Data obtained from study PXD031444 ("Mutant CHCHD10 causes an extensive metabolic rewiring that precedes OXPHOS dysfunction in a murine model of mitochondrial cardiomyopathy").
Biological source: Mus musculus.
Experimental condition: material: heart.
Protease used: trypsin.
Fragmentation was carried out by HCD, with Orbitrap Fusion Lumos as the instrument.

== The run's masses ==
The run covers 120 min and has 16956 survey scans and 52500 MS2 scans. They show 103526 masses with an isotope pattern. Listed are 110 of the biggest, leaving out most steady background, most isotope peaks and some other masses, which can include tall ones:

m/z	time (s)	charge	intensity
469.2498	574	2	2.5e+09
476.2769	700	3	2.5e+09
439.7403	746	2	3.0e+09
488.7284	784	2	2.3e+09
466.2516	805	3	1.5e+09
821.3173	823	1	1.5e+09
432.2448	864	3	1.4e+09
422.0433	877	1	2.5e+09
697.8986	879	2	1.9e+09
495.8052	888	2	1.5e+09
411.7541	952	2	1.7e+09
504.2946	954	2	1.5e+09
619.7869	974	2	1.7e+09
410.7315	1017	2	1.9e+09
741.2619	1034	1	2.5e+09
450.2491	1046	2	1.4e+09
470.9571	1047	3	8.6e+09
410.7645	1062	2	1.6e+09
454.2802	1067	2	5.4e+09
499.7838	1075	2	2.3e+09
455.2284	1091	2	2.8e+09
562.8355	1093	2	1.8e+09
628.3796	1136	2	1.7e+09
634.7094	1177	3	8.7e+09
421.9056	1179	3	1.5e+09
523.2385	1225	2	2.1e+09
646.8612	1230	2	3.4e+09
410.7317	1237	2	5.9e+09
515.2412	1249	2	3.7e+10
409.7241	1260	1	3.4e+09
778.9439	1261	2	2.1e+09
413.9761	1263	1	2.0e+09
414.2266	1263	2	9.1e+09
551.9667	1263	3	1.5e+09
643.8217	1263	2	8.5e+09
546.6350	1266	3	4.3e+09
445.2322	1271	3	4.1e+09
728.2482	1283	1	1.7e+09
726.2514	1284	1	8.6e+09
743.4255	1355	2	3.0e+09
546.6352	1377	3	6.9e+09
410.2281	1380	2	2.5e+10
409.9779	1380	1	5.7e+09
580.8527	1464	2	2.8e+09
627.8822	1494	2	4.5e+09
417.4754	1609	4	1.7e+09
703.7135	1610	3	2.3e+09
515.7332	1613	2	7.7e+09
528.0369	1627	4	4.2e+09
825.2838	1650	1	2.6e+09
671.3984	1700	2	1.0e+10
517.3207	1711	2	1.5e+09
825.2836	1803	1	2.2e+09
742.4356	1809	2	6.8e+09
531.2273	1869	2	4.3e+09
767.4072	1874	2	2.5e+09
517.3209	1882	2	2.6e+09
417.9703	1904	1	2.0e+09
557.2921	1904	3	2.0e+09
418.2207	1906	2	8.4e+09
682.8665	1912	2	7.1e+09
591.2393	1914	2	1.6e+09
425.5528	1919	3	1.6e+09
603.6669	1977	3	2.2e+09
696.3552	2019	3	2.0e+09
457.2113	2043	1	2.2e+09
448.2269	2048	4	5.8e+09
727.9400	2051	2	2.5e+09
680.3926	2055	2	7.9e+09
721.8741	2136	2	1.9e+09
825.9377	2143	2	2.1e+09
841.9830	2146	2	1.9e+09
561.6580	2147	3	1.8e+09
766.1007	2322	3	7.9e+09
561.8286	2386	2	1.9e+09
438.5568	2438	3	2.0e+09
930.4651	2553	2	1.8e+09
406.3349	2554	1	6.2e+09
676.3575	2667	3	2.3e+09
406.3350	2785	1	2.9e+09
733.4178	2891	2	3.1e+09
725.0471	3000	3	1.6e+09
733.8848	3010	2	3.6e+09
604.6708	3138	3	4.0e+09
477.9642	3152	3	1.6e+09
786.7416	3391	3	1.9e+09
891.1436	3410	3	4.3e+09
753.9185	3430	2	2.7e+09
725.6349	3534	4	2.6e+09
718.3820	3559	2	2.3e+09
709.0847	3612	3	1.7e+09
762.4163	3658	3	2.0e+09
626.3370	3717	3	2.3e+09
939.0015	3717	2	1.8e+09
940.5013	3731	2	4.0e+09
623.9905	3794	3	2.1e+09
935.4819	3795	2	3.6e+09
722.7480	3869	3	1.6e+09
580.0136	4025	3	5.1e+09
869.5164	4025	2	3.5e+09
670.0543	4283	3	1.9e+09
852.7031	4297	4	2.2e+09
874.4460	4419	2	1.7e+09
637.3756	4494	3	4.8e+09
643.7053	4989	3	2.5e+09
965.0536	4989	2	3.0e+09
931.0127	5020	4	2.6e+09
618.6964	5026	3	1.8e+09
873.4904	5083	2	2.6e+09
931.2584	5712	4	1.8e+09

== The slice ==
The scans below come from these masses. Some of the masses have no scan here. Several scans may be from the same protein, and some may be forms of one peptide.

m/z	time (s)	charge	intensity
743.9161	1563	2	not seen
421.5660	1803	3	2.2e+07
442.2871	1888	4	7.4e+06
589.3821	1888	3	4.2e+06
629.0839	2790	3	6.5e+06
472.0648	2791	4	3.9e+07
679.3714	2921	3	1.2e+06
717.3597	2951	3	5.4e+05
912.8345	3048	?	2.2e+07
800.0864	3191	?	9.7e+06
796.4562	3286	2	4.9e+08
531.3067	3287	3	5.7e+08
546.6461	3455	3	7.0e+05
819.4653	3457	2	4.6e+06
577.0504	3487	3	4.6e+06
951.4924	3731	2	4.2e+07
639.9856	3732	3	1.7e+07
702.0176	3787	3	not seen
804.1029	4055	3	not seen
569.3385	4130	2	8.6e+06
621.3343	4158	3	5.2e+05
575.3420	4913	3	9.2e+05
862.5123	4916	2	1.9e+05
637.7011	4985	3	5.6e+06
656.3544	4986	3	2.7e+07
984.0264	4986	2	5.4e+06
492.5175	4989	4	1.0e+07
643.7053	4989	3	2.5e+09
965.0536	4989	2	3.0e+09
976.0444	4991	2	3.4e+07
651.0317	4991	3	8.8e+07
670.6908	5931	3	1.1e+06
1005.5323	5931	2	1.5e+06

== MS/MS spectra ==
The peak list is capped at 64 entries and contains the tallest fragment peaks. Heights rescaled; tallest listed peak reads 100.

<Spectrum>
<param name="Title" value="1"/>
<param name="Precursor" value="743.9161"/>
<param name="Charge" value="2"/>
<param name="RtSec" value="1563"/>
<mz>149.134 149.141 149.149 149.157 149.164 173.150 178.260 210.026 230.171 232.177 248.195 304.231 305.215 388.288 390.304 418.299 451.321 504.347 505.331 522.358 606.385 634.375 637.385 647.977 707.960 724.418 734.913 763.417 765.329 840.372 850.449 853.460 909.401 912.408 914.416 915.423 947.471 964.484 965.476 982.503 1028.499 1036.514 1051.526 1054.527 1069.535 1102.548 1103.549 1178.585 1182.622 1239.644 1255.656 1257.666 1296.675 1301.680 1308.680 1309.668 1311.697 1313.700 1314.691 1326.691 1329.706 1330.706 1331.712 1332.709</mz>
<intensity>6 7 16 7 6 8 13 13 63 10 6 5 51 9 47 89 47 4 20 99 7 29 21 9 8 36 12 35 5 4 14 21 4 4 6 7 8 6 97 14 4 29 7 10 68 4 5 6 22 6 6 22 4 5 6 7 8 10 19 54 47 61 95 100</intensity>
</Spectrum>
Fragment matches: 451.321: y1 +K(tmtpro) | 522.358: y2 +A | 637.385: y3 +D | 724.418: y4 +S | 853.460: y5 +Q(deam) | 982.503: y6 +E | 1069.535: y7 +S | 418.299: b1 +(tmtpro)-I | 505.331: b2 +S | 634.375: b3 +E | 763.417: b4 +Q(deam) | 850.449: b5 +S | 965.476: b6 +D | 1036.514: b7 +A | 504.347: y2-H2O | 964.484: y6-H2O | 1051.526: y7-H2O | 947.471: b6-H2O | 390.304: a1 | 606.385: a3 | 734.913: parent-H2O++ | 305.215: intact tag
Assignment: (tmtpro)-ISEQ(deam)SDAK(tmtpro) (99%)

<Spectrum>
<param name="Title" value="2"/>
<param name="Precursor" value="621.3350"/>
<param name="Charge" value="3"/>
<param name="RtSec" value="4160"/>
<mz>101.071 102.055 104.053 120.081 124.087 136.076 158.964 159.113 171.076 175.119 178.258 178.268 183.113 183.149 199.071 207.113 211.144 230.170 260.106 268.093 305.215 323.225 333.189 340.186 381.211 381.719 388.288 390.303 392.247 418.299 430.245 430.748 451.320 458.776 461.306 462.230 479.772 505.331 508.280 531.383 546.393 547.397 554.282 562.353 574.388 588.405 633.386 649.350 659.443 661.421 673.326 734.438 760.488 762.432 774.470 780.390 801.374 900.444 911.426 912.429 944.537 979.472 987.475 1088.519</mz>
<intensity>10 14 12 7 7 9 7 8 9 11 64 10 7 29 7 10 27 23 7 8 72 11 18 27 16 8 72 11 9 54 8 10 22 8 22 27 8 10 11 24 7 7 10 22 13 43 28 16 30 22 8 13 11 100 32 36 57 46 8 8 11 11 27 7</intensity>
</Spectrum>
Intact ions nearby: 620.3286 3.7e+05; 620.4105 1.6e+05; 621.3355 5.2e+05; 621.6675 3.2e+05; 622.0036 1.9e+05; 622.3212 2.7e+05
Fragment matches: 175.119: y1 +R | 333.189: y3 +TG | 462.230: y4 +E | 801.374: y7 +D(-h2o)LE | 900.444: y8 +V | 987.475: y9 +S | 1088.519: y10 +T | 418.299: b1 +(tmtpro)-I | 531.383: b2 +L | 588.405: b3 +G | 659.443: b4 +A | 774.470: b5 +D | 944.537: b7-H2O | 390.303: a1 | 102.055: E immonium | 305.215: intact tag
Assignment: (tmtpro)-ILGADTSVD(-h2o)LEETGR (60%) / (tmtpro)-ILGADTSVDLE(-h2o)ETGR (30%)

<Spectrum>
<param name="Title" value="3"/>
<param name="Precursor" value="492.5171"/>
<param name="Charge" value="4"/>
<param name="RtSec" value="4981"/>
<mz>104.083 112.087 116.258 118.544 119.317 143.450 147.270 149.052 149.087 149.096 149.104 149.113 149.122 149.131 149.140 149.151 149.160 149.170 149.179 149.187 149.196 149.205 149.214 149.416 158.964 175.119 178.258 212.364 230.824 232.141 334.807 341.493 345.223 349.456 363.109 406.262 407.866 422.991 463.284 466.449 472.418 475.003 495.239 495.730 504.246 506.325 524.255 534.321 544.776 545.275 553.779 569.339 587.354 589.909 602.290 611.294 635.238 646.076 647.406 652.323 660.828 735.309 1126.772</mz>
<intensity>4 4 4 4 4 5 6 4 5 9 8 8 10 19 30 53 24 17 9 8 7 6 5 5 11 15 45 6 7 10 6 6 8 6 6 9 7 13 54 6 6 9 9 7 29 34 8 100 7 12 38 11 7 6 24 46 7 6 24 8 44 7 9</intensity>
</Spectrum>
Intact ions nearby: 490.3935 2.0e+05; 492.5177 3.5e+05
Fragment matches: 175.119: y1 +R | 232.141: y2 +G | 345.223: y3 +L | 587.354: y5 +EL | 504.246: y9++ | 553.779: y10++ +V | 611.294: y11++ +D | 660.828: y12++ +V | 406.262: b1 +(tmtpro)-T | 463.284: b2 +G | 534.321: b3 +A | 647.406: b4 +I | 569.339: y5-H2O | 495.239: y9-H2O++ | 495.730: y9-NH3++ | 544.776: y10-H2O++ | 602.290: y11-H2O++ | 506.325: a3 | 112.087: R-NH3 immonium
Assignment: (tmtpro)-TGAIVDVPVGEELLGR and a calcium ion in place of two protons (+37.947 Da), position not fixed by the fragments (90%)

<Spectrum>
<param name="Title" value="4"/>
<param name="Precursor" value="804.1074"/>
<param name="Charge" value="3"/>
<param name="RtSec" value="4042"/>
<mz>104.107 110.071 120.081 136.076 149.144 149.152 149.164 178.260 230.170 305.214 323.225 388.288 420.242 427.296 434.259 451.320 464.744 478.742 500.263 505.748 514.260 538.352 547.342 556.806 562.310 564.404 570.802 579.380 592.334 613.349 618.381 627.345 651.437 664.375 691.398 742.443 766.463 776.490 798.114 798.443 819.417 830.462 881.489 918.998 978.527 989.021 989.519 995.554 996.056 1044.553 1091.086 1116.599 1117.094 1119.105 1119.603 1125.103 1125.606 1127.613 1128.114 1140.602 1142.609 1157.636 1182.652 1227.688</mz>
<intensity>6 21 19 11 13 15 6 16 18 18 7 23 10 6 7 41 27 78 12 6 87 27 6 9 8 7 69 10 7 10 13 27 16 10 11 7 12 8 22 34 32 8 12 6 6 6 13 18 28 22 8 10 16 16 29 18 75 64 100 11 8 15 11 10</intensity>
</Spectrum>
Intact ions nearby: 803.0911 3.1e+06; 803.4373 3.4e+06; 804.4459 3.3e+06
Fragment matches: 451.320: y1 +K(tmtpro) | 538.352: y2 +S | 651.437: y3 +L | 766.463: y4 +D | 881.489: y5 +D | 1044.553: y6 +Y | 1157.636: y7 +I | 420.242: b1 +(tmtpro)-D | 819.417: b4 +NGK(succ) | 478.742: b5++ +H | 514.260: b6++ +A | 1140.602: b7 +L | 570.802: b7++ | 627.345: b8++ +I | 505.748: b6-NH3++ | 110.071: H immonium | 136.076: Y immonium | 305.214: intact tag
Assignment: (tmtpro)-DNGK(succ)HALIIYDDLSK(tmtpro) (85%)

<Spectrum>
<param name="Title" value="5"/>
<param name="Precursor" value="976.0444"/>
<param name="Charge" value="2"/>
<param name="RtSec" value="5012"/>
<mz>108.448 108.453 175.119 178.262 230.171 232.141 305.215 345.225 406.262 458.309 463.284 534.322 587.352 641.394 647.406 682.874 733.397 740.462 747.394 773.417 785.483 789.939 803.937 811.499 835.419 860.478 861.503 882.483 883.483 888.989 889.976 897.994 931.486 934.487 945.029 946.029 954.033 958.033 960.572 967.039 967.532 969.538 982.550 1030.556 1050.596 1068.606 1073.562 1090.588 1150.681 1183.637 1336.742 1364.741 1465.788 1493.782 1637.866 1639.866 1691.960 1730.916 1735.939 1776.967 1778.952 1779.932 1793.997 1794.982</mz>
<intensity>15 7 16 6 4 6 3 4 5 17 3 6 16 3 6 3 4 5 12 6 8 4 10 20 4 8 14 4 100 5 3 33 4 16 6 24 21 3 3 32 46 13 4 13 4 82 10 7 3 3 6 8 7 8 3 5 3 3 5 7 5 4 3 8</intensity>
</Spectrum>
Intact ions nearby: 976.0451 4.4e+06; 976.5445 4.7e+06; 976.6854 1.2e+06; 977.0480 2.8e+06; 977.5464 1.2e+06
Against scan 3, the neutral mass is about 15.97 Da lighter. The peaks in common include that scan's b1, b2, b3, b4, y1, y2, y3 and y5.
Fragment matches: 175.119: y1 +R | 232.141: y2 +G | 345.225: y3 +L | 458.309: y4 +L | 587.352: y5 +E | 773.417: y7 +GE | 969.538: y9 +PV | 1068.606: y10 +V | 406.262: b1 +(tmtpro)-T | 463.284: b2 +G | 534.322: b3 +A | 647.406: b4 +I | 883.483: b6 +VD(na) | 982.550: b7 +V | 1364.741: b11 | 1493.782: b12 +E | 1776.967: b15 +LLG | 1050.596: y10-H2O | 1336.742: a11 | 1465.788: a12 | 967.039: parent-H2O++ | 967.532: parent-NH3++ | 305.215: intact tag
Assignment: (tmtpro)-TGAIVDVPVGEELLGR + a sodium ion in place of a proton (+21.982 Da) (site open) (90%)

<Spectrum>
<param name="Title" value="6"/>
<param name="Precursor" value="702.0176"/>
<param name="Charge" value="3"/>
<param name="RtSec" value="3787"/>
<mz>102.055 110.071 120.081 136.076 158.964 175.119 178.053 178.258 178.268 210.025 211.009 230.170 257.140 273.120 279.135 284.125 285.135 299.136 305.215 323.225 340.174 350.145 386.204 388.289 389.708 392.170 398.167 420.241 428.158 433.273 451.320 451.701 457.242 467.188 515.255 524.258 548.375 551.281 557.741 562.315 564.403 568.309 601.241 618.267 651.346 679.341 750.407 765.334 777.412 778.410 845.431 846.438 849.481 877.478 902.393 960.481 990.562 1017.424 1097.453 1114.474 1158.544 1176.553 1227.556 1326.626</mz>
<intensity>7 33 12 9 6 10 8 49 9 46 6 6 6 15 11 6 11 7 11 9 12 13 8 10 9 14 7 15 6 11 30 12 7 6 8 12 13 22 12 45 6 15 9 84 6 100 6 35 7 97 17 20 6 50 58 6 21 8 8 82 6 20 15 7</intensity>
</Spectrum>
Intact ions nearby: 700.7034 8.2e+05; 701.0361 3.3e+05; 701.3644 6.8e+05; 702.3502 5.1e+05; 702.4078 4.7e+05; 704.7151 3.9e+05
Fragment matches: 175.119: y1 +R | 392.170: y3 +C(cam)G | 618.267: y5 +PE | 765.334: y6 +F | 902.393: y7 +H | 451.701: y7++ | 1017.424: y8 +D | 1114.474: y9 +P | 557.741: y9++ | 1227.556: y10 +L | 1326.626: y11 +V | 420.241: b1 +(tmtpro)-D | 551.281: b2 +M | 679.341: b3 +Q | 778.410: b4 +V | 877.478: b5 +V | 990.562: b6 +L | 601.241: y5-NH3 | 1097.453: y9-NH3 | 651.346: a3 | 849.481: a5 | 257.140: internal HF-CO | 285.135: internal HF | 350.145: internal PDH | 102.055: E immonium | 110.071: H immonium | 120.081: F immonium | 305.215: intact tag
Assignment: (tmtpro)-DMQVVLPDHFPEC(cam)GR (99%)

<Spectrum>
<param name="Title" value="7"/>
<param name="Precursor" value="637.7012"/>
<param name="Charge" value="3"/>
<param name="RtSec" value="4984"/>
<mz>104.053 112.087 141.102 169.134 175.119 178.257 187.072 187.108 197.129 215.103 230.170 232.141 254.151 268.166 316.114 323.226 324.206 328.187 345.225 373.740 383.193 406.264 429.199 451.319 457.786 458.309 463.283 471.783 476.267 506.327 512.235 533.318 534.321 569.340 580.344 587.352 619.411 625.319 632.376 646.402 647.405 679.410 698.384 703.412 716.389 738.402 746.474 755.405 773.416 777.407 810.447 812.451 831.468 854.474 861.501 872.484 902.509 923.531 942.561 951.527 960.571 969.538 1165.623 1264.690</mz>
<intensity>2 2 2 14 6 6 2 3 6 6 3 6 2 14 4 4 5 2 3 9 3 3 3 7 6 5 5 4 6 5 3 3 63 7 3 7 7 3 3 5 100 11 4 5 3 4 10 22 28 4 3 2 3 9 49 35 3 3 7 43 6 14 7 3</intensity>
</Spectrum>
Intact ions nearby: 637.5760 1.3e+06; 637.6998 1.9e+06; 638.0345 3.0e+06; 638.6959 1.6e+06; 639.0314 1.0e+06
Fragment matches: 175.119: y1 +R | 232.141: y2 +G | 345.225: y3 +L | 458.309: y4 +L | 587.352: y5 +E | 698.384: y6 +E(-h2o) | 755.405: y7 +G | 854.474: y8 +V | 951.527: y9 +P | 476.267: y9++ | 1165.623: y11 +DV | 1264.690: y12 +V | 406.264: b1 +(tmtpro)-T | 463.283: b2 +G | 534.321: b3 +A | 647.405: b4 +I | 746.474: b5 +V | 861.501: b6 +D | 960.571: b7 +V | 569.340: y5-H2O | 942.561: b7-H2O | 506.327: a3 | 619.411: a4 | 169.134: internal VP-CO | 187.108: internal VD-CO | 197.129: internal VP | 215.103: internal VD | 254.151: internal PVG | 328.187: internal IVD | 112.087: R-NH3 immonium
Assignment: (tmtpro)-TGAIVDVPVGE(-h2o)ELLGR (30%)

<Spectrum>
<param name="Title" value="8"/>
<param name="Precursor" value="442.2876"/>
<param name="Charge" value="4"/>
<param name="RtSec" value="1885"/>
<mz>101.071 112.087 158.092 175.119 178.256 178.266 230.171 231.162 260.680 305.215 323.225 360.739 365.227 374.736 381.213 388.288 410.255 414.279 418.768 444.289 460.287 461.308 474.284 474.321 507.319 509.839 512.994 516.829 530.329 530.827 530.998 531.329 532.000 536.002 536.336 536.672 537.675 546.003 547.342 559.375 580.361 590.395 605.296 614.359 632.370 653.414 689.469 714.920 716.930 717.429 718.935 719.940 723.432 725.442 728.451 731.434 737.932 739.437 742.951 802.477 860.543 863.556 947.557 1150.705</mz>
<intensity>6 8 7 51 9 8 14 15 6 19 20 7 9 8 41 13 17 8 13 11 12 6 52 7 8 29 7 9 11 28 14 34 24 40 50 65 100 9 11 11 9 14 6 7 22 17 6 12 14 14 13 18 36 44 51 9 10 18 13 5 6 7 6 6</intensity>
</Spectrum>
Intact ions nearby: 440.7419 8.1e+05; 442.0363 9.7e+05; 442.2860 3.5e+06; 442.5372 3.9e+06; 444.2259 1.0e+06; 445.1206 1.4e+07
Fragment matches: 175.119: y1 +R | 474.321: y5++ | 509.839: y6++ +A | 559.375: y7++ +V | 653.414: y9++ +ST | 231.162: b1++ +(tmtpro)-R | 374.736: b4++ +STV | 410.255: b5++ +A | 947.557: b6 +Q | 474.284: b6++ | 530.827: b7++ +L | 580.361: b8++ +V | 158.092: y1-NH3 | 590.395: y2-NH3 | 689.469: y3-NH3 | 632.370: b3-NH3 | 731.434: b4-NH3 | 802.477: b5-NH3 | 101.071: Q immonium | 112.087: R-NH3 immonium | 305.215: intact tag | 531.329: b7++ iso1
Assignment: (tmtpro)-RSTVAQLVK(tmtpro)R (99%)

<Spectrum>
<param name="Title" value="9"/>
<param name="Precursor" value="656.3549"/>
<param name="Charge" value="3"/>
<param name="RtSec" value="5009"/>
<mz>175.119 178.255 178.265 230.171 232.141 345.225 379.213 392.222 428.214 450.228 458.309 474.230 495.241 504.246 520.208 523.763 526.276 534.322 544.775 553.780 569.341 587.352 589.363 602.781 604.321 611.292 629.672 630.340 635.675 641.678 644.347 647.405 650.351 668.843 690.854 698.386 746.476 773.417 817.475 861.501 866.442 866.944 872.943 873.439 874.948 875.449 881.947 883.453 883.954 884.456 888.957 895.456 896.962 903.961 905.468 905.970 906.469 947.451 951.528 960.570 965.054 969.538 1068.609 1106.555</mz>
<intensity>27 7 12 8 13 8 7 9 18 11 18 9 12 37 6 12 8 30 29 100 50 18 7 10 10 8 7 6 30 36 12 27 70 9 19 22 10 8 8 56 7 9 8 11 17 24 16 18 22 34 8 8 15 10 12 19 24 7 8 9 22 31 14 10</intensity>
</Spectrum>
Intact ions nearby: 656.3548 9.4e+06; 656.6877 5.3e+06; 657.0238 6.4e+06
Same neutral mass as scan 3, at another charge and at about the same time. The peaks in common include scan 3's b4, y1, y2, y3, y5, y9++, y10++ and y11++.
Fragment matches: 175.119: y1 +R | 232.141: y2 +G | 345.225: y3 +L | 458.309: y4 +L | 587.352: y5 +E | 504.246: y9++ | 1106.555: y10 +V | 553.780: y10++ | 611.292: y11++ +D | 534.322: b3 +(tmtpro)-TGA | 647.405: b4 +I | 746.476: b5 +V | 861.501: b6 +D | 960.570: b7 +V | 569.341: y5-H2O | 495.241: y9-H2O++ | 544.775: y10-H2O++ | 602.781: y11-NH3++ | 650.351: parent-H2O+++
Assignment: (tmtpro)-TGAIVDVPVGEELLGR plus a calcium ion in place of two protons (+37.947 Da), site not determined (90%)

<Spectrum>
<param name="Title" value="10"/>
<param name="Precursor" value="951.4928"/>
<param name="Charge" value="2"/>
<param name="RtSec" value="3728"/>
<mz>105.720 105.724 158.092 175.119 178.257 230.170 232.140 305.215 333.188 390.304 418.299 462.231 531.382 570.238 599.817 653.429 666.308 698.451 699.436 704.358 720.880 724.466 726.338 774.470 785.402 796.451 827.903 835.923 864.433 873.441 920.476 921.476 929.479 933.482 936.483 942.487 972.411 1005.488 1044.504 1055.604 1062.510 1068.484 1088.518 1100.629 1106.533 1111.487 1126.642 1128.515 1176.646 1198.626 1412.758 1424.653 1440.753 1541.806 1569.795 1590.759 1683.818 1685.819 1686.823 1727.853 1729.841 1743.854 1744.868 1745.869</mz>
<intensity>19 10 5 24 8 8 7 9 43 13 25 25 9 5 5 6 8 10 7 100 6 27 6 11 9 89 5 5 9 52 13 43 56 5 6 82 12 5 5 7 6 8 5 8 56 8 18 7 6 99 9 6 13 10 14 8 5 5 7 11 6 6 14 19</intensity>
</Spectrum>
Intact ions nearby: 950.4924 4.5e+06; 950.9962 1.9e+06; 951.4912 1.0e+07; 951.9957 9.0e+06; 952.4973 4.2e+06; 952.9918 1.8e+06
Fragment matches: 175.119: y1 +R | 232.140: y2 +G | 333.188: y3 +T | 462.231: y4 +E | 704.358: y6 +LE | 1005.488: y9 +SVD | 1106.533: y10 +T | 418.299: b1 +(tmtpro)-I | 531.382: b2 +L | 796.451: b5 +GAD(na) | 1198.626: b9 | 1440.753: b11 +LE | 1569.795: b12 +E | 1727.853: b14 +TG | 158.092: y1-NH3 | 1088.518: y10-H2O | 390.304: a1 | 1412.758: a11 | 1541.806: a12 | 942.487: parent-H2O++ | 305.215: intact tag
Assignment: (tmtpro)-ILGADTSVDLEETGR plus a sodium ion in place of a proton (+21.982 Da), site not determined (90%)

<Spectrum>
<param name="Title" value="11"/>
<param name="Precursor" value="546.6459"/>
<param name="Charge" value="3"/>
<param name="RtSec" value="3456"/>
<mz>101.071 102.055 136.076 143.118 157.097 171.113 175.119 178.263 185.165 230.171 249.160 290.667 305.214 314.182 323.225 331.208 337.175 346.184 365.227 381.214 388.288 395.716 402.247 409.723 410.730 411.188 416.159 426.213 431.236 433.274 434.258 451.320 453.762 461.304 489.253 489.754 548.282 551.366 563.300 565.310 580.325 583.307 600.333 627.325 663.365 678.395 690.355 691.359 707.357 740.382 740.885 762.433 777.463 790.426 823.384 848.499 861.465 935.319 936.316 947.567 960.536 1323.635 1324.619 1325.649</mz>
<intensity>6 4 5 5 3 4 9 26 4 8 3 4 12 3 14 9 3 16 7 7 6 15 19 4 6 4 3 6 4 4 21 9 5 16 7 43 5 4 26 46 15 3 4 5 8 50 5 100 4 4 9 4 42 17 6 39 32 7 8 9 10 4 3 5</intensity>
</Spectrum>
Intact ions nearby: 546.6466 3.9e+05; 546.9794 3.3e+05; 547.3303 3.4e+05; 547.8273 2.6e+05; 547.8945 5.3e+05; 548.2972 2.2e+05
Fragment matches: 175.119: y1 +R | 331.208: y3 +GV | 402.247: y4 +A | 565.310: y5 +Y | 678.395: y6 +I | 777.463: y7 +V | 848.499: y8 +A | 947.567: y9 +V | 434.258: b1 +(tmtpro)-E | 563.300: b2 +E | 691.359: b3 +Q | 790.426: b4 +V | 861.465: b5 +A | 960.536: b6 +V | 314.182: y3-NH3 | 548.282: y5-NH3 | 663.365: a3 | 762.433: a4 | 143.118: internal VA-CO | 157.097: internal GV | 171.113: internal VA | 101.071: Q immonium | 102.055: E immonium | 136.076: Y immonium | 305.214: intact tag
Assignment: (tmtpro)-EEQVAVIYAGVR (99%)

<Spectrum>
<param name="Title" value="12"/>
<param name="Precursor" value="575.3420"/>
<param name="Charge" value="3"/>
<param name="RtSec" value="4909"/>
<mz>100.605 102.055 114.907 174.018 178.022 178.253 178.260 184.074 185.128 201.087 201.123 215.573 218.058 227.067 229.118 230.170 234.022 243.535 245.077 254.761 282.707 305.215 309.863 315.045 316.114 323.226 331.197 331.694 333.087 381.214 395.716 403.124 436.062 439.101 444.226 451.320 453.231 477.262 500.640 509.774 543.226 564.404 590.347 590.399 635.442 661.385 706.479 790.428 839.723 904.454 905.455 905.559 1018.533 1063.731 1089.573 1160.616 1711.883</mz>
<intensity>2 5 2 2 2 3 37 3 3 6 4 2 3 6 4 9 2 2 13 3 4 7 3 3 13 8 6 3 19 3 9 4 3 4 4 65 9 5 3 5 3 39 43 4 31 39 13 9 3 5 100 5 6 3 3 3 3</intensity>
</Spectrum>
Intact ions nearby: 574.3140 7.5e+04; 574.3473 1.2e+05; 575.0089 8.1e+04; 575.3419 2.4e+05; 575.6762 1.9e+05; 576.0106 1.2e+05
Fragment matches: 451.320: y1 +K(tmtpro) | 564.404: y2 +L | 282.707: y2++ | 635.442: y3 +A | 706.479: y4 +A | 477.262: b2 +(tmtpro)-DG | 590.347: b3 +L | 661.385: b4 +A | 790.428: b5 +E | 905.455: b6 +D | 1018.533: b7 +L | 1089.573: b8 +A | 1160.616: b9 +A | 185.128: internal LA | 201.087: internal AE | 201.123: internal DL-CO | 227.067: internal ED-H2O | 229.118: internal DL | 245.077: internal ED | 316.114: internal AED | 102.055: E immonium | 305.215: intact tag
Assignment: (tmtpro)-DGLAEDLAALK(tmtpro) (99%)

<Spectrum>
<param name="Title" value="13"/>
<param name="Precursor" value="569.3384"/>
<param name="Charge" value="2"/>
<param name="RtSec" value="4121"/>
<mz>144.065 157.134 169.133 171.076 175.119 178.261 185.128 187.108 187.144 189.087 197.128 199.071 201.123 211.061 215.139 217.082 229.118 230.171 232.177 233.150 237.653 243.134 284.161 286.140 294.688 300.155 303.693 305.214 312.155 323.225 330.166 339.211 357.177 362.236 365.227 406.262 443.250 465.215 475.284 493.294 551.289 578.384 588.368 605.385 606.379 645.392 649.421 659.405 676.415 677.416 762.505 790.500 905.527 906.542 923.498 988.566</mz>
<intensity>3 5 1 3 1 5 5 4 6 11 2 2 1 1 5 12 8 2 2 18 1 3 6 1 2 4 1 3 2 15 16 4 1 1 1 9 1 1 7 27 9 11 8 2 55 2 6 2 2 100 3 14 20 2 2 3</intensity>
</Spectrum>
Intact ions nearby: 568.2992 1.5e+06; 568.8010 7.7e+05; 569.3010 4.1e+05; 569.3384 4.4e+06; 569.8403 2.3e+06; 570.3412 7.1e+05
Fragment matches: 233.150: y2 +TI | 406.262: b1 +(tmtpro)-T | 493.294: b2 +S | 606.379: b3 +I | 677.416: b4 +A | 790.500: b5 +I | 905.527: b6 +D | 215.139: y2-H2O | 330.166: y3-H2O | 443.250: y4-H2O | 475.284: b2-H2O | 588.368: b3-H2O | 659.405: b4-H2O | 988.566: b7-H2O | 578.384: a3 | 649.421: a4 | 762.505: a5 | 157.134: internal IA-CO | 185.128: internal IA | 189.087: internal DT-CO | 199.071: internal DT-H2O | 201.123: internal SI | 217.082: internal DT | 229.118: internal ID | 300.155: internal AID | 305.214: intact tag
Assignment: (tmtpro)-TSIAIDTI (99%)

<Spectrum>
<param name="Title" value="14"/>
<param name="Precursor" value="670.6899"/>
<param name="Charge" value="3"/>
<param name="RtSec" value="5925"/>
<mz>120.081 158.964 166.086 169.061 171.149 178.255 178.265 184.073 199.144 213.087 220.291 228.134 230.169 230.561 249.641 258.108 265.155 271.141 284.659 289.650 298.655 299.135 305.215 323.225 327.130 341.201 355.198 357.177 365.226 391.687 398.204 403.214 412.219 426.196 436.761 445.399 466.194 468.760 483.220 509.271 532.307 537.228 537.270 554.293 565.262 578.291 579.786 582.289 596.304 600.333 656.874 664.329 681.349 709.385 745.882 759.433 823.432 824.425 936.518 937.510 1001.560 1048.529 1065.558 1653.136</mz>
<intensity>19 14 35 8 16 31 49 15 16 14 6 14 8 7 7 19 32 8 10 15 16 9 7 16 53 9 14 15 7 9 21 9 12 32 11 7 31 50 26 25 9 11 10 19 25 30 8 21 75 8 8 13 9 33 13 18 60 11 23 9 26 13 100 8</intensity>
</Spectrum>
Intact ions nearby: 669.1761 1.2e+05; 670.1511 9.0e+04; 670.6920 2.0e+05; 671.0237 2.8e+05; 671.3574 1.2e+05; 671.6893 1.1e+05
Fragment matches: 166.086: y1 +F | 265.155: y2 +V | 509.271: b2 +(tmtpro)-GM(ox) | 596.304: b3 +S | 709.385: b4 +L | 823.432: b5 +N | 936.518: b6 +L | 1065.558: b7 +E | 532.307: b3-CH4SO | 578.291: b3-H2O | 759.433: b5-CH4SO | 1001.560: b7-CH4SO | 1048.529: b7-NH3 | 271.141: internal NVG | 327.130: internal PDN | 357.177: internal NLE | 426.196: internal PDNV | 483.220: internal PDNVG | 582.289: internal PDNVGV | 120.081: F immonium | 305.215: intact tag
Assignment: (tmtpro)-GM(ox)SLNLEPDNVGVVVF (99%)

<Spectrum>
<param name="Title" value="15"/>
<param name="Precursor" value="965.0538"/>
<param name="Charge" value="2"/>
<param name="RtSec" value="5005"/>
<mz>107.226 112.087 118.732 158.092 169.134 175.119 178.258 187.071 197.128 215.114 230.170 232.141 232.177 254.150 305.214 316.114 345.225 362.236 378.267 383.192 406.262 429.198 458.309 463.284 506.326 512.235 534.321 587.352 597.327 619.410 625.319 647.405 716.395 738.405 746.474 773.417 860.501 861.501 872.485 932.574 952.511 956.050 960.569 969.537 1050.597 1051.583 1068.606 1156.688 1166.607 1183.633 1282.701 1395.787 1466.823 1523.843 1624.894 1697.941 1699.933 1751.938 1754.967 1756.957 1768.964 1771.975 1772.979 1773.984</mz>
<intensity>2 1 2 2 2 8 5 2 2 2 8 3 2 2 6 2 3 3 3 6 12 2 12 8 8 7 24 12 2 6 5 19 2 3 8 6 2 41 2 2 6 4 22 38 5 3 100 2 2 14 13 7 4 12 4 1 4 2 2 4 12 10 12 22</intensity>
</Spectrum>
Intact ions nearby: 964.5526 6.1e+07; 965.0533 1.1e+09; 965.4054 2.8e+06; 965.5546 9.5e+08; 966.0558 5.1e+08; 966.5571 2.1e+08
Relative to scan 5, the neutral mass is about 21.98 Da lighter. The peaks in common include scan 5's y1, y2, y3, y4, y5, y7, y9 and y10. Shifted by that mass: scan 5's b6 to 861.501, b7 to 960.569.
Fragment matches: 175.119: y1 +R | 232.141: y2 +G | 345.225: y3 +L | 458.309: y4 +L | 587.352: y5 +E | 716.395: y6 +E | 773.417: y7 +G | 872.485: y8 +V | 969.537: y9 +P | 1068.606: y10 +V | 1183.633: y11 +D | 1282.701: y12 +V | 1395.787: y13 +I | 1466.823: y14 +A | 1523.843: y15 +G | 406.262: b1 +(tmtpro)-T | 463.284: b2 +G | 534.321: b3 +A | 647.405: b4 +I | 746.474: b5 +V | 861.501: b6 +D | 960.569: b7 +V | 1156.688: b9 +PV | 158.092: y1-NH3 | 215.114: y2-NH3 | 952.511: y9-NH3 | 1050.597: y10-H2O | 1051.583: y10-NH3 | 1166.607: y11-NH3 | 378.267: a1 | 506.326: a3 | 619.410: a4 | 932.574: a7 | 956.050: parent-H2O++ | 169.134: internal VP-CO | 187.071: internal GE | 197.128: internal VP | 254.150: internal PVG | 316.114: internal GEE | 383.192: internal PVGE | 429.198: internal GEEL | 512.235: internal PVGEE | 625.319: internal PVGEEL | 112.087: R-NH3 immonium | 305.214: intact tag
Assignment: (tmtpro)-TGAIVDVPVGEELLGR (99%)

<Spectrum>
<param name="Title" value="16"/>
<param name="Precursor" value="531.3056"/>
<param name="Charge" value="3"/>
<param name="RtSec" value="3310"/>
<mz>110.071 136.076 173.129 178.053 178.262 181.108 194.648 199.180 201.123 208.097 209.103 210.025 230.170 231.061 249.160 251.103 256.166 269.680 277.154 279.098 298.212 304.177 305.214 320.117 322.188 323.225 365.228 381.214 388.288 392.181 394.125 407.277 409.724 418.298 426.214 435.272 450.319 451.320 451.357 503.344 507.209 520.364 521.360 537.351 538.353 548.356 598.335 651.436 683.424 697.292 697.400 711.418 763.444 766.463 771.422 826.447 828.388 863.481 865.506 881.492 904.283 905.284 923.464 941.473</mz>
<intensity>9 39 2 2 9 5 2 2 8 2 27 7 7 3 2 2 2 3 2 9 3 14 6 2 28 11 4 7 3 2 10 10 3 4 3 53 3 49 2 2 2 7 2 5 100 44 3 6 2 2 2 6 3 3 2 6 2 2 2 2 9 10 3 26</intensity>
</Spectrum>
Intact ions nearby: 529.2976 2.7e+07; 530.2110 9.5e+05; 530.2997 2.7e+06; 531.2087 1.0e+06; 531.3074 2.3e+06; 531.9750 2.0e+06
Compared with scan 4, the neutral mass is about 818.41 Da lighter. Recurring here: that scan's y1, y2, y3, y4 and y5. Shifted by that mass: that scan's b7 to 322.188 (b3 here).
Fragment matches: 451.320: y1 +K(tmtpro) | 538.353: y2 +S | 269.680: y2++ | 651.436: y3 +L | 766.463: y4 +D | 881.492: y5 +D | 209.103: b2 +HA | 322.188: b3 +L | 435.272: b4 +I | 548.356: b5 +I | 711.418: b6 +Y | 826.447: b7 +D | 941.473: b8 +D | 863.481: y5-H2O | 304.177: b3-H2O | 923.464: b8-H2O | 181.108: a2 | 407.277: a4 | 520.364: a5 | 683.424: a6 | 173.129: internal LS-CO | 201.123: internal LS | 231.061: internal DD | 249.160: internal IY-CO | 251.103: internal YD-CO | 277.154: internal IY | 279.098: internal YD | 298.212: internal ALI | 392.181: internal IYD | 394.125: internal YDD | 507.209: internal IYDD | 110.071: H immonium | 136.076: Y immonium | 305.214: intact tag
Assignment: HALIIYDDLSK(tmtpro) (99%)

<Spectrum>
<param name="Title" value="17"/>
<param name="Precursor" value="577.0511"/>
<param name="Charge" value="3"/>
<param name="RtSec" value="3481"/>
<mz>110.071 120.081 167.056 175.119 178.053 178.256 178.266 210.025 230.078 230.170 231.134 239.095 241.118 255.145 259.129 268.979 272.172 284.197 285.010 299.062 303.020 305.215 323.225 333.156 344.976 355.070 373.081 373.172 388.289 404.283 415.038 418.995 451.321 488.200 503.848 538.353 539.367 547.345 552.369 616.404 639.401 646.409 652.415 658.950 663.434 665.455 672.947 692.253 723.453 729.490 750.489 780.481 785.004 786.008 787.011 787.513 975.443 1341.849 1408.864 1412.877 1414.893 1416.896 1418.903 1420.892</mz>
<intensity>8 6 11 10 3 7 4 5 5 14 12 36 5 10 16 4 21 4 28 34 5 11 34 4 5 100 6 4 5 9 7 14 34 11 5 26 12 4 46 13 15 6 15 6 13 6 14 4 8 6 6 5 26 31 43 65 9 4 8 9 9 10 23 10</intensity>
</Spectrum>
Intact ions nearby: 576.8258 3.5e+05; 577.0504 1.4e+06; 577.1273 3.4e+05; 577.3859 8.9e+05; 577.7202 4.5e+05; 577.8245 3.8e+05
Fragment matches: 175.119: y1 +R | 272.172: y2 +P | 652.415: y6 | 723.453: y7 +A | 663.434: y10++ +GLK(tmtpro) | 404.283: b1 +(tmtpro)-V | 503.848: b4++ +GLK(tmtpro) | 539.367: b5++ +A | 616.404: b7++ +PG | 672.947: b8++ +I | 729.490: b9++ +I | 255.145: y2-NH3 | 305.215: intact tag
Assignment: (tmtpro)-VGLK(tmtpro)APGIIPR (90%)

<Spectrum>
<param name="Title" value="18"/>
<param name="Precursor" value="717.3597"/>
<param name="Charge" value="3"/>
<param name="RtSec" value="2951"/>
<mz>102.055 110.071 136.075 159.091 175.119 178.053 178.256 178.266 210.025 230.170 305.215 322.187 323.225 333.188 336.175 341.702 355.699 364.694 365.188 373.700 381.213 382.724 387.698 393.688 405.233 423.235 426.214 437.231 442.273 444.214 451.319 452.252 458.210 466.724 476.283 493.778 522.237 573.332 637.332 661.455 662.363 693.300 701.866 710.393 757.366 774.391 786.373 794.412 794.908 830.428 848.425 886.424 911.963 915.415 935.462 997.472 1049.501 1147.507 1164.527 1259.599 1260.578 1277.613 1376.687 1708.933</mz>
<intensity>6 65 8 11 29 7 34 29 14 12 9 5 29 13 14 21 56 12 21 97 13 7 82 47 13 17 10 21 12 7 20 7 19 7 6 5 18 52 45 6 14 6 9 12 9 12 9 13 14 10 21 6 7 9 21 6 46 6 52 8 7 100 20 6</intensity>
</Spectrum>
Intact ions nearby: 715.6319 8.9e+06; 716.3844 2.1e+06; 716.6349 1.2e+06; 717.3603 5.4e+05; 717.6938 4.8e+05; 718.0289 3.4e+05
Fragment matches: 175.119: y1 +R | 476.283: y4 +SLT | 662.363: y5 +W | 848.425: y7 +GE | 935.462: y8 +S | 1049.501: y9 +N | 1164.527: y10 +D | 1277.613: y11 +L | 1376.687: y12 +V | 757.366: y13++ +H | 452.252: b1 +(tmtpro)-M(ox) | 637.332: b3 +AN | 774.391: b4 +H | 387.698: b4++ | 437.231: b5++ +V | 493.778: b6++ +L | 1147.507: y10-NH3 | 1259.599: y11-H2O | 1260.578: y11-NH3 | 573.332: b3-CH4SO | 710.393: b4-CH4SO | 102.055: E immonium | 110.071: H immonium | 159.091: W immonium | 305.215: intact tag
Assignment: (tmtpro)-M(ox)ANHVLDNSGEWSLTR (99%)

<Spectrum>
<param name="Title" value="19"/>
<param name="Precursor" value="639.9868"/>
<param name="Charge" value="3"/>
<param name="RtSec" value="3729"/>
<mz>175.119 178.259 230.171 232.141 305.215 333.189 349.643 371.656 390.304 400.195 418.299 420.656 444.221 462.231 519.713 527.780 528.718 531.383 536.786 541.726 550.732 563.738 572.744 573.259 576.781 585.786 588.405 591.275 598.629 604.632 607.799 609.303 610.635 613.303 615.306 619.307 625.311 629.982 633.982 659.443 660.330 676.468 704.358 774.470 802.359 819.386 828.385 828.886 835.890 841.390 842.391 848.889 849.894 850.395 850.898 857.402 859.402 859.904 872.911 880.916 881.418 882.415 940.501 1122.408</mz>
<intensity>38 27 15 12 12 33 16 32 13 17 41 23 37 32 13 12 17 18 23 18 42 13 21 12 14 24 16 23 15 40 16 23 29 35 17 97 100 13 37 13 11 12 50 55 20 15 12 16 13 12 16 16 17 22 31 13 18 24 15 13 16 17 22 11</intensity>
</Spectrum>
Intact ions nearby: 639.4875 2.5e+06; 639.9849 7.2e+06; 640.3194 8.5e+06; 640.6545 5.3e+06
Compared with scan 10, this peptide measures about 15.97 Da heavier. The peaks in common include scan 10's b1, b2, y1, y2, y3, y4 and y6.
Fragment matches: 175.119: y1 +R | 232.141: y2 +G | 333.189: y3 +T | 462.231: y4 +E | 591.275: y5 +E | 704.358: y6 +L | 572.744: y10++ | 418.299: b1 +(tmtpro)-I | 531.383: b2 +L | 588.405: b3 +G | 659.443: b4 +A | 774.470: b5 +D | 444.221: y4-H2O | 573.259: y5-H2O | 420.656: y7-NH3++ | 563.738: y10-H2O++ | 390.304: a1 | 633.982: parent-H2O+++ | 305.215: intact tag
Assignment: (tmtpro)-ILGADTSVDLEETGR, carrying a calcium ion in place of two protons (+37.947 Da) at an undetermined site (90%)

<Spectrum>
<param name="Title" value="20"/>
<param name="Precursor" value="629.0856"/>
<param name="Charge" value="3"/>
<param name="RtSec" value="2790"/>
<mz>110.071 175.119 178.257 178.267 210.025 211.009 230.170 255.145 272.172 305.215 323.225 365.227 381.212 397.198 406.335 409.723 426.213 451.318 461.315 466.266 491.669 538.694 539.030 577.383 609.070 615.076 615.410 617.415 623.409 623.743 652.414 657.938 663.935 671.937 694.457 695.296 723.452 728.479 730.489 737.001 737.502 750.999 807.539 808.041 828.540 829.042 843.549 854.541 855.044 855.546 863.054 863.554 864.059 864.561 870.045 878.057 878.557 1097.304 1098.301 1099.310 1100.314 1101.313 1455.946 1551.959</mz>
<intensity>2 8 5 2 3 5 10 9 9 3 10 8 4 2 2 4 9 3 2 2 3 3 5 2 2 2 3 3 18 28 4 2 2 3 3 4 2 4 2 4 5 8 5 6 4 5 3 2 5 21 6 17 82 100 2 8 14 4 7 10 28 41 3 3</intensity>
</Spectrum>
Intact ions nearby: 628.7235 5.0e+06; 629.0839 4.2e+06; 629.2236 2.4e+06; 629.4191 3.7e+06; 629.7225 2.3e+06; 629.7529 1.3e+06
Against scan 17, this peptide measures about 156.10 Da heavier. Shared peaks include scan 17's y1, y2, y6 and y7. Moved by the same mass, divided by the ion's charge: scan 17's b7++ to 694.457 (b8++ here), b8++ to 750.999 (b9++ here), b9++ to 807.539 (b10++ here).
Fragment matches: 175.119: y1 +R | 272.172: y2 +P | 652.414: y6 | 723.452: y7 +A | 461.315: b1 +(tmtpro)-R | 730.489: b4 +VGL | 694.457: b8++ | 750.999: b9++ +I | 807.539: b10++ +I | 255.145: y2-NH3 | 623.409: parent-NH3+++ | 305.215: intact tag | 623.743: parent-NH3+++ iso1 | 808.041: b10++ iso1
Assignment: (tmtpro)-RVGLK(tmtpro)APGIIPR (90%)

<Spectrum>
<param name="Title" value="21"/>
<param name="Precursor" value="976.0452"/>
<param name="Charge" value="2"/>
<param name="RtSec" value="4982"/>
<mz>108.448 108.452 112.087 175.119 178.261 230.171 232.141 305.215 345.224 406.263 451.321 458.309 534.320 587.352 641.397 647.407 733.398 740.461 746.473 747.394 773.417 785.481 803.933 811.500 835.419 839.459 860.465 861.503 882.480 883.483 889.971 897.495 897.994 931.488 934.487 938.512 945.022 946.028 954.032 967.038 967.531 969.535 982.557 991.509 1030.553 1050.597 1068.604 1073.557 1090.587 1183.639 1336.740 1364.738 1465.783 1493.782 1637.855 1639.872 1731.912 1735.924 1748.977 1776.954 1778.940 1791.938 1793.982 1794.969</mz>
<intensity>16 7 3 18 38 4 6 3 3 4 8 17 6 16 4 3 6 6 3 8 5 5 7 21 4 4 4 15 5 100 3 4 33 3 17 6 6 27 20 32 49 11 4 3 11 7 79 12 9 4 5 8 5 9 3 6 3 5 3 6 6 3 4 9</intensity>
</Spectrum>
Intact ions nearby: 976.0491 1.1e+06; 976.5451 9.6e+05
The same precursor as scan 5. Shared peaks include that scan's y1, y2, y3, y4, y5, y7, y9 and y10.
Fragment matches: 175.119: y1 +R | 232.141: y2 +G | 345.224: y3 +L | 458.309: y4 +L | 587.352: y5 +E | 773.417: y7 +GE | 969.535: y9 +PV | 1068.604: y10 +V | 406.263: b1 +(tmtpro)-T | 534.320: b3 +GA | 647.407: b4 +I | 746.473: b5 +V | 883.483: b6 +D(na) | 982.557: b7 +V | 1364.738: b11 | 1493.782: b12 +E | 1776.954: b15 +LLG | 1050.597: y10-H2O | 1336.740: a11 | 1465.783: a12 | 1748.977: a15 | 967.038: parent-H2O++ | 967.531: parent-NH3++ | 112.087: R-NH3 immonium | 305.215: intact tag
Assignment: (tmtpro)-TGAIVDVPVGEELLGR with a sodium ion in place of a proton (+21.982 Da); the site is not settled (90%)

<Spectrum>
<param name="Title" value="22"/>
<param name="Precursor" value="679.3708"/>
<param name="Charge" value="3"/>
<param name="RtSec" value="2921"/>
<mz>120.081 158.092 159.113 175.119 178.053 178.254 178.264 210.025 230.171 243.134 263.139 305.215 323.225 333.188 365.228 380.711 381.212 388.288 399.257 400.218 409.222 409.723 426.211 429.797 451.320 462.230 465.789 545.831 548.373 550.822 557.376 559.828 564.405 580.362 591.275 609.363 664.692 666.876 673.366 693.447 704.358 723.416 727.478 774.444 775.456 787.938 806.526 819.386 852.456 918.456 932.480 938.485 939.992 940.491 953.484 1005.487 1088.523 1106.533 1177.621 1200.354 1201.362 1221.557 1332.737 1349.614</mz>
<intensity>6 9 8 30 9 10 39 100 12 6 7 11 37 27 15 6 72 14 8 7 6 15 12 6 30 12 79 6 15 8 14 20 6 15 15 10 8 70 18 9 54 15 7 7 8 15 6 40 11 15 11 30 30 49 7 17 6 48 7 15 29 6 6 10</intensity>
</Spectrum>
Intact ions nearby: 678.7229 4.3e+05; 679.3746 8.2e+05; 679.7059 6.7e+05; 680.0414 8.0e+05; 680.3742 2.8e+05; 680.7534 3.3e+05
Compared with scan 19, this peptide measures about 118.15 Da heavier. The peaks in common include scan 19's y1, y3, y4, y5 and y6.
Fragment matches: 175.119: y1 +R | 333.188: y3 +TG | 462.230: y4 +E | 591.275: y5 +E | 704.358: y6 +L | 819.386: y7 +D | 918.456: y8 +V | 1005.487: y9 +S | 1106.533: y10 +T | 1221.557: y11 +D | 1349.614: y13 +GA | 465.789: b6++ | 559.828: b8++ +TS | 609.363: b9++ +V | 1332.737: b10 +D | 666.876: b10++ | 723.416: b11++ +L | 787.938: b12++ +E | 852.456: b13++ +E | 158.092: y1-NH3 | 1088.523: y10-H2O | 557.376: b2-NH3 | 727.478: b4-NH3 | 550.822: b8-H2O++ | 673.366: parent-H2O+++ | 243.134: internal LE | 305.215: intact tag
Assignment: (tmtpro)-RILGADTSVDLEETGR (99%)

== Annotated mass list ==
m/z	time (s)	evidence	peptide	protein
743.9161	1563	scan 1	(tmtpro)-ISEQ(deam)SDAK(tmtpro)	Atp5f1a
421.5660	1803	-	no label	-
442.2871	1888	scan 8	(tmtpro)-RSTVAQLVK(tmtpro)R	Atp5f1a
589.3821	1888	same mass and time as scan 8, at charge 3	(tmtpro)-RSTVAQLVK(tmtpro)R	Atp5f1a
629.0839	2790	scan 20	(tmtpro)-RVGLK(tmtpro)APGIIPR	Atp5f1a
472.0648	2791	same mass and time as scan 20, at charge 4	(tmtpro)-RVGLK(tmtpro)APGIIPR	Atp5f1a
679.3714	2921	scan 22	(tmtpro)-RILGADTSVDLEETGR	Atp5f1a
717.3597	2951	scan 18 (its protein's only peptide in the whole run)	(tmtpro)-M(ox)ANHVLDNSGEWSLTR	Dcakd (rests on one peptide)
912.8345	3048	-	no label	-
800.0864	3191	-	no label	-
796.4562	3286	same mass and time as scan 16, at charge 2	HALIIYDDLSK(tmtpro)	Atp5f1a
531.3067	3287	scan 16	HALIIYDDLSK(tmtpro)	Atp5f1a
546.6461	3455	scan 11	(tmtpro)-EEQVAVIYAGVR	Atp5f1a
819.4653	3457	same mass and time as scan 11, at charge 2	(tmtpro)-EEQVAVIYAGVR	Atp5f1a
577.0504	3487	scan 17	(tmtpro)-VGLK(tmtpro)APGIIPR	Atp5f1a
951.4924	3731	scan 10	(tmtpro)-ILGADTSVDLEETGR with a sodium ion in place of a proton (+21.982 Da); the site is not settled	Atp5f1a
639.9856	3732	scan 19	(tmtpro)-ILGADTSVDLEETGR and a calcium ion in place of two protons (+37.947 Da), position not fixed by the fragments	Atp5f1a
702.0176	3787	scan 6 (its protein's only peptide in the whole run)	(tmtpro)-DMQVVLPDHFPEC(cam)GR	Kctd12b (rests on one peptide)
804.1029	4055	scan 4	(tmtpro)-DNGK(succ)HALIIYDDLSK(tmtpro)	Atp5f1a
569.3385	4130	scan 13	(tmtpro)-TSIAIDTI	Atp5f1a
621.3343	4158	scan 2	(tmtpro)-ILGADTSVD(-h2o)LEETGR (site uncertain)	Atp5f1a
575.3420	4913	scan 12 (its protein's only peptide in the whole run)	(tmtpro)-DGLAEDLAALK(tmtpro)	Prph (rests on one peptide)
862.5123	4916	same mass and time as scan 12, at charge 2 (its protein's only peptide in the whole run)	(tmtpro)-DGLAEDLAALK(tmtpro)	Prph (rests on one peptide)
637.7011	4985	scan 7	(tmtpro)-TGAIVDVPVGE(-h2o)ELLGR (only a guess)	Atp5f1a, if the peptide is right
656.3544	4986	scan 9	(tmtpro)-TGAIVDVPVGEELLGR + a calcium ion in place of two protons (+37.947 Da) (site open)	Atp5f1a
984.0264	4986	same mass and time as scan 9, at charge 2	(tmtpro)-TGAIVDVPVGEELLGR with a calcium ion in place of two protons (+37.947 Da); the site is not settled	Atp5f1a
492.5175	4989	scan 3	(tmtpro)-TGAIVDVPVGEELLGR with a calcium ion in place of two protons (+37.947 Da) (unlocalised)	Atp5f1a
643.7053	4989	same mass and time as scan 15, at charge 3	(tmtpro)-TGAIVDVPVGEELLGR	Atp5f1a
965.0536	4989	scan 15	(tmtpro)-TGAIVDVPVGEELLGR	Atp5f1a
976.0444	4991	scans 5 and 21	(tmtpro)-TGAIVDVPVGEELLGR plus a sodium ion in place of a proton (+21.982 Da), site not determined	Atp5f1a
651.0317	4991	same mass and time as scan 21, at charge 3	(tmtpro)-TGAIVDVPVGEELLGR + a sodium ion in place of a proton (+21.982 Da) (site open)	Atp5f1a
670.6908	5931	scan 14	(tmtpro)-GM(ox)SLNLEPDNVGVVVF	Atp5f1a
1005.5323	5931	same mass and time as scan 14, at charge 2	(tmtpro)-GM(ox)SLNLEPDNVGVVVF	Atp5f1a

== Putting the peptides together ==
- Scans 1, 2, 3, 4, 5, 8, 9, 10, 11, 13, 14, 15, 16, 17, 19, 20, 21 and 22: 12 peptides of ATP synthase F(1) complex subunit alpha, mitochondrial (Atp5f1a, Q03265). These scans cover residues 58-73, 104-119, 134-149, 171-182, 219-226, 253-262, 302-316, 482-493 and 532-539 of its 553 residues. Scan 7 may belong here too.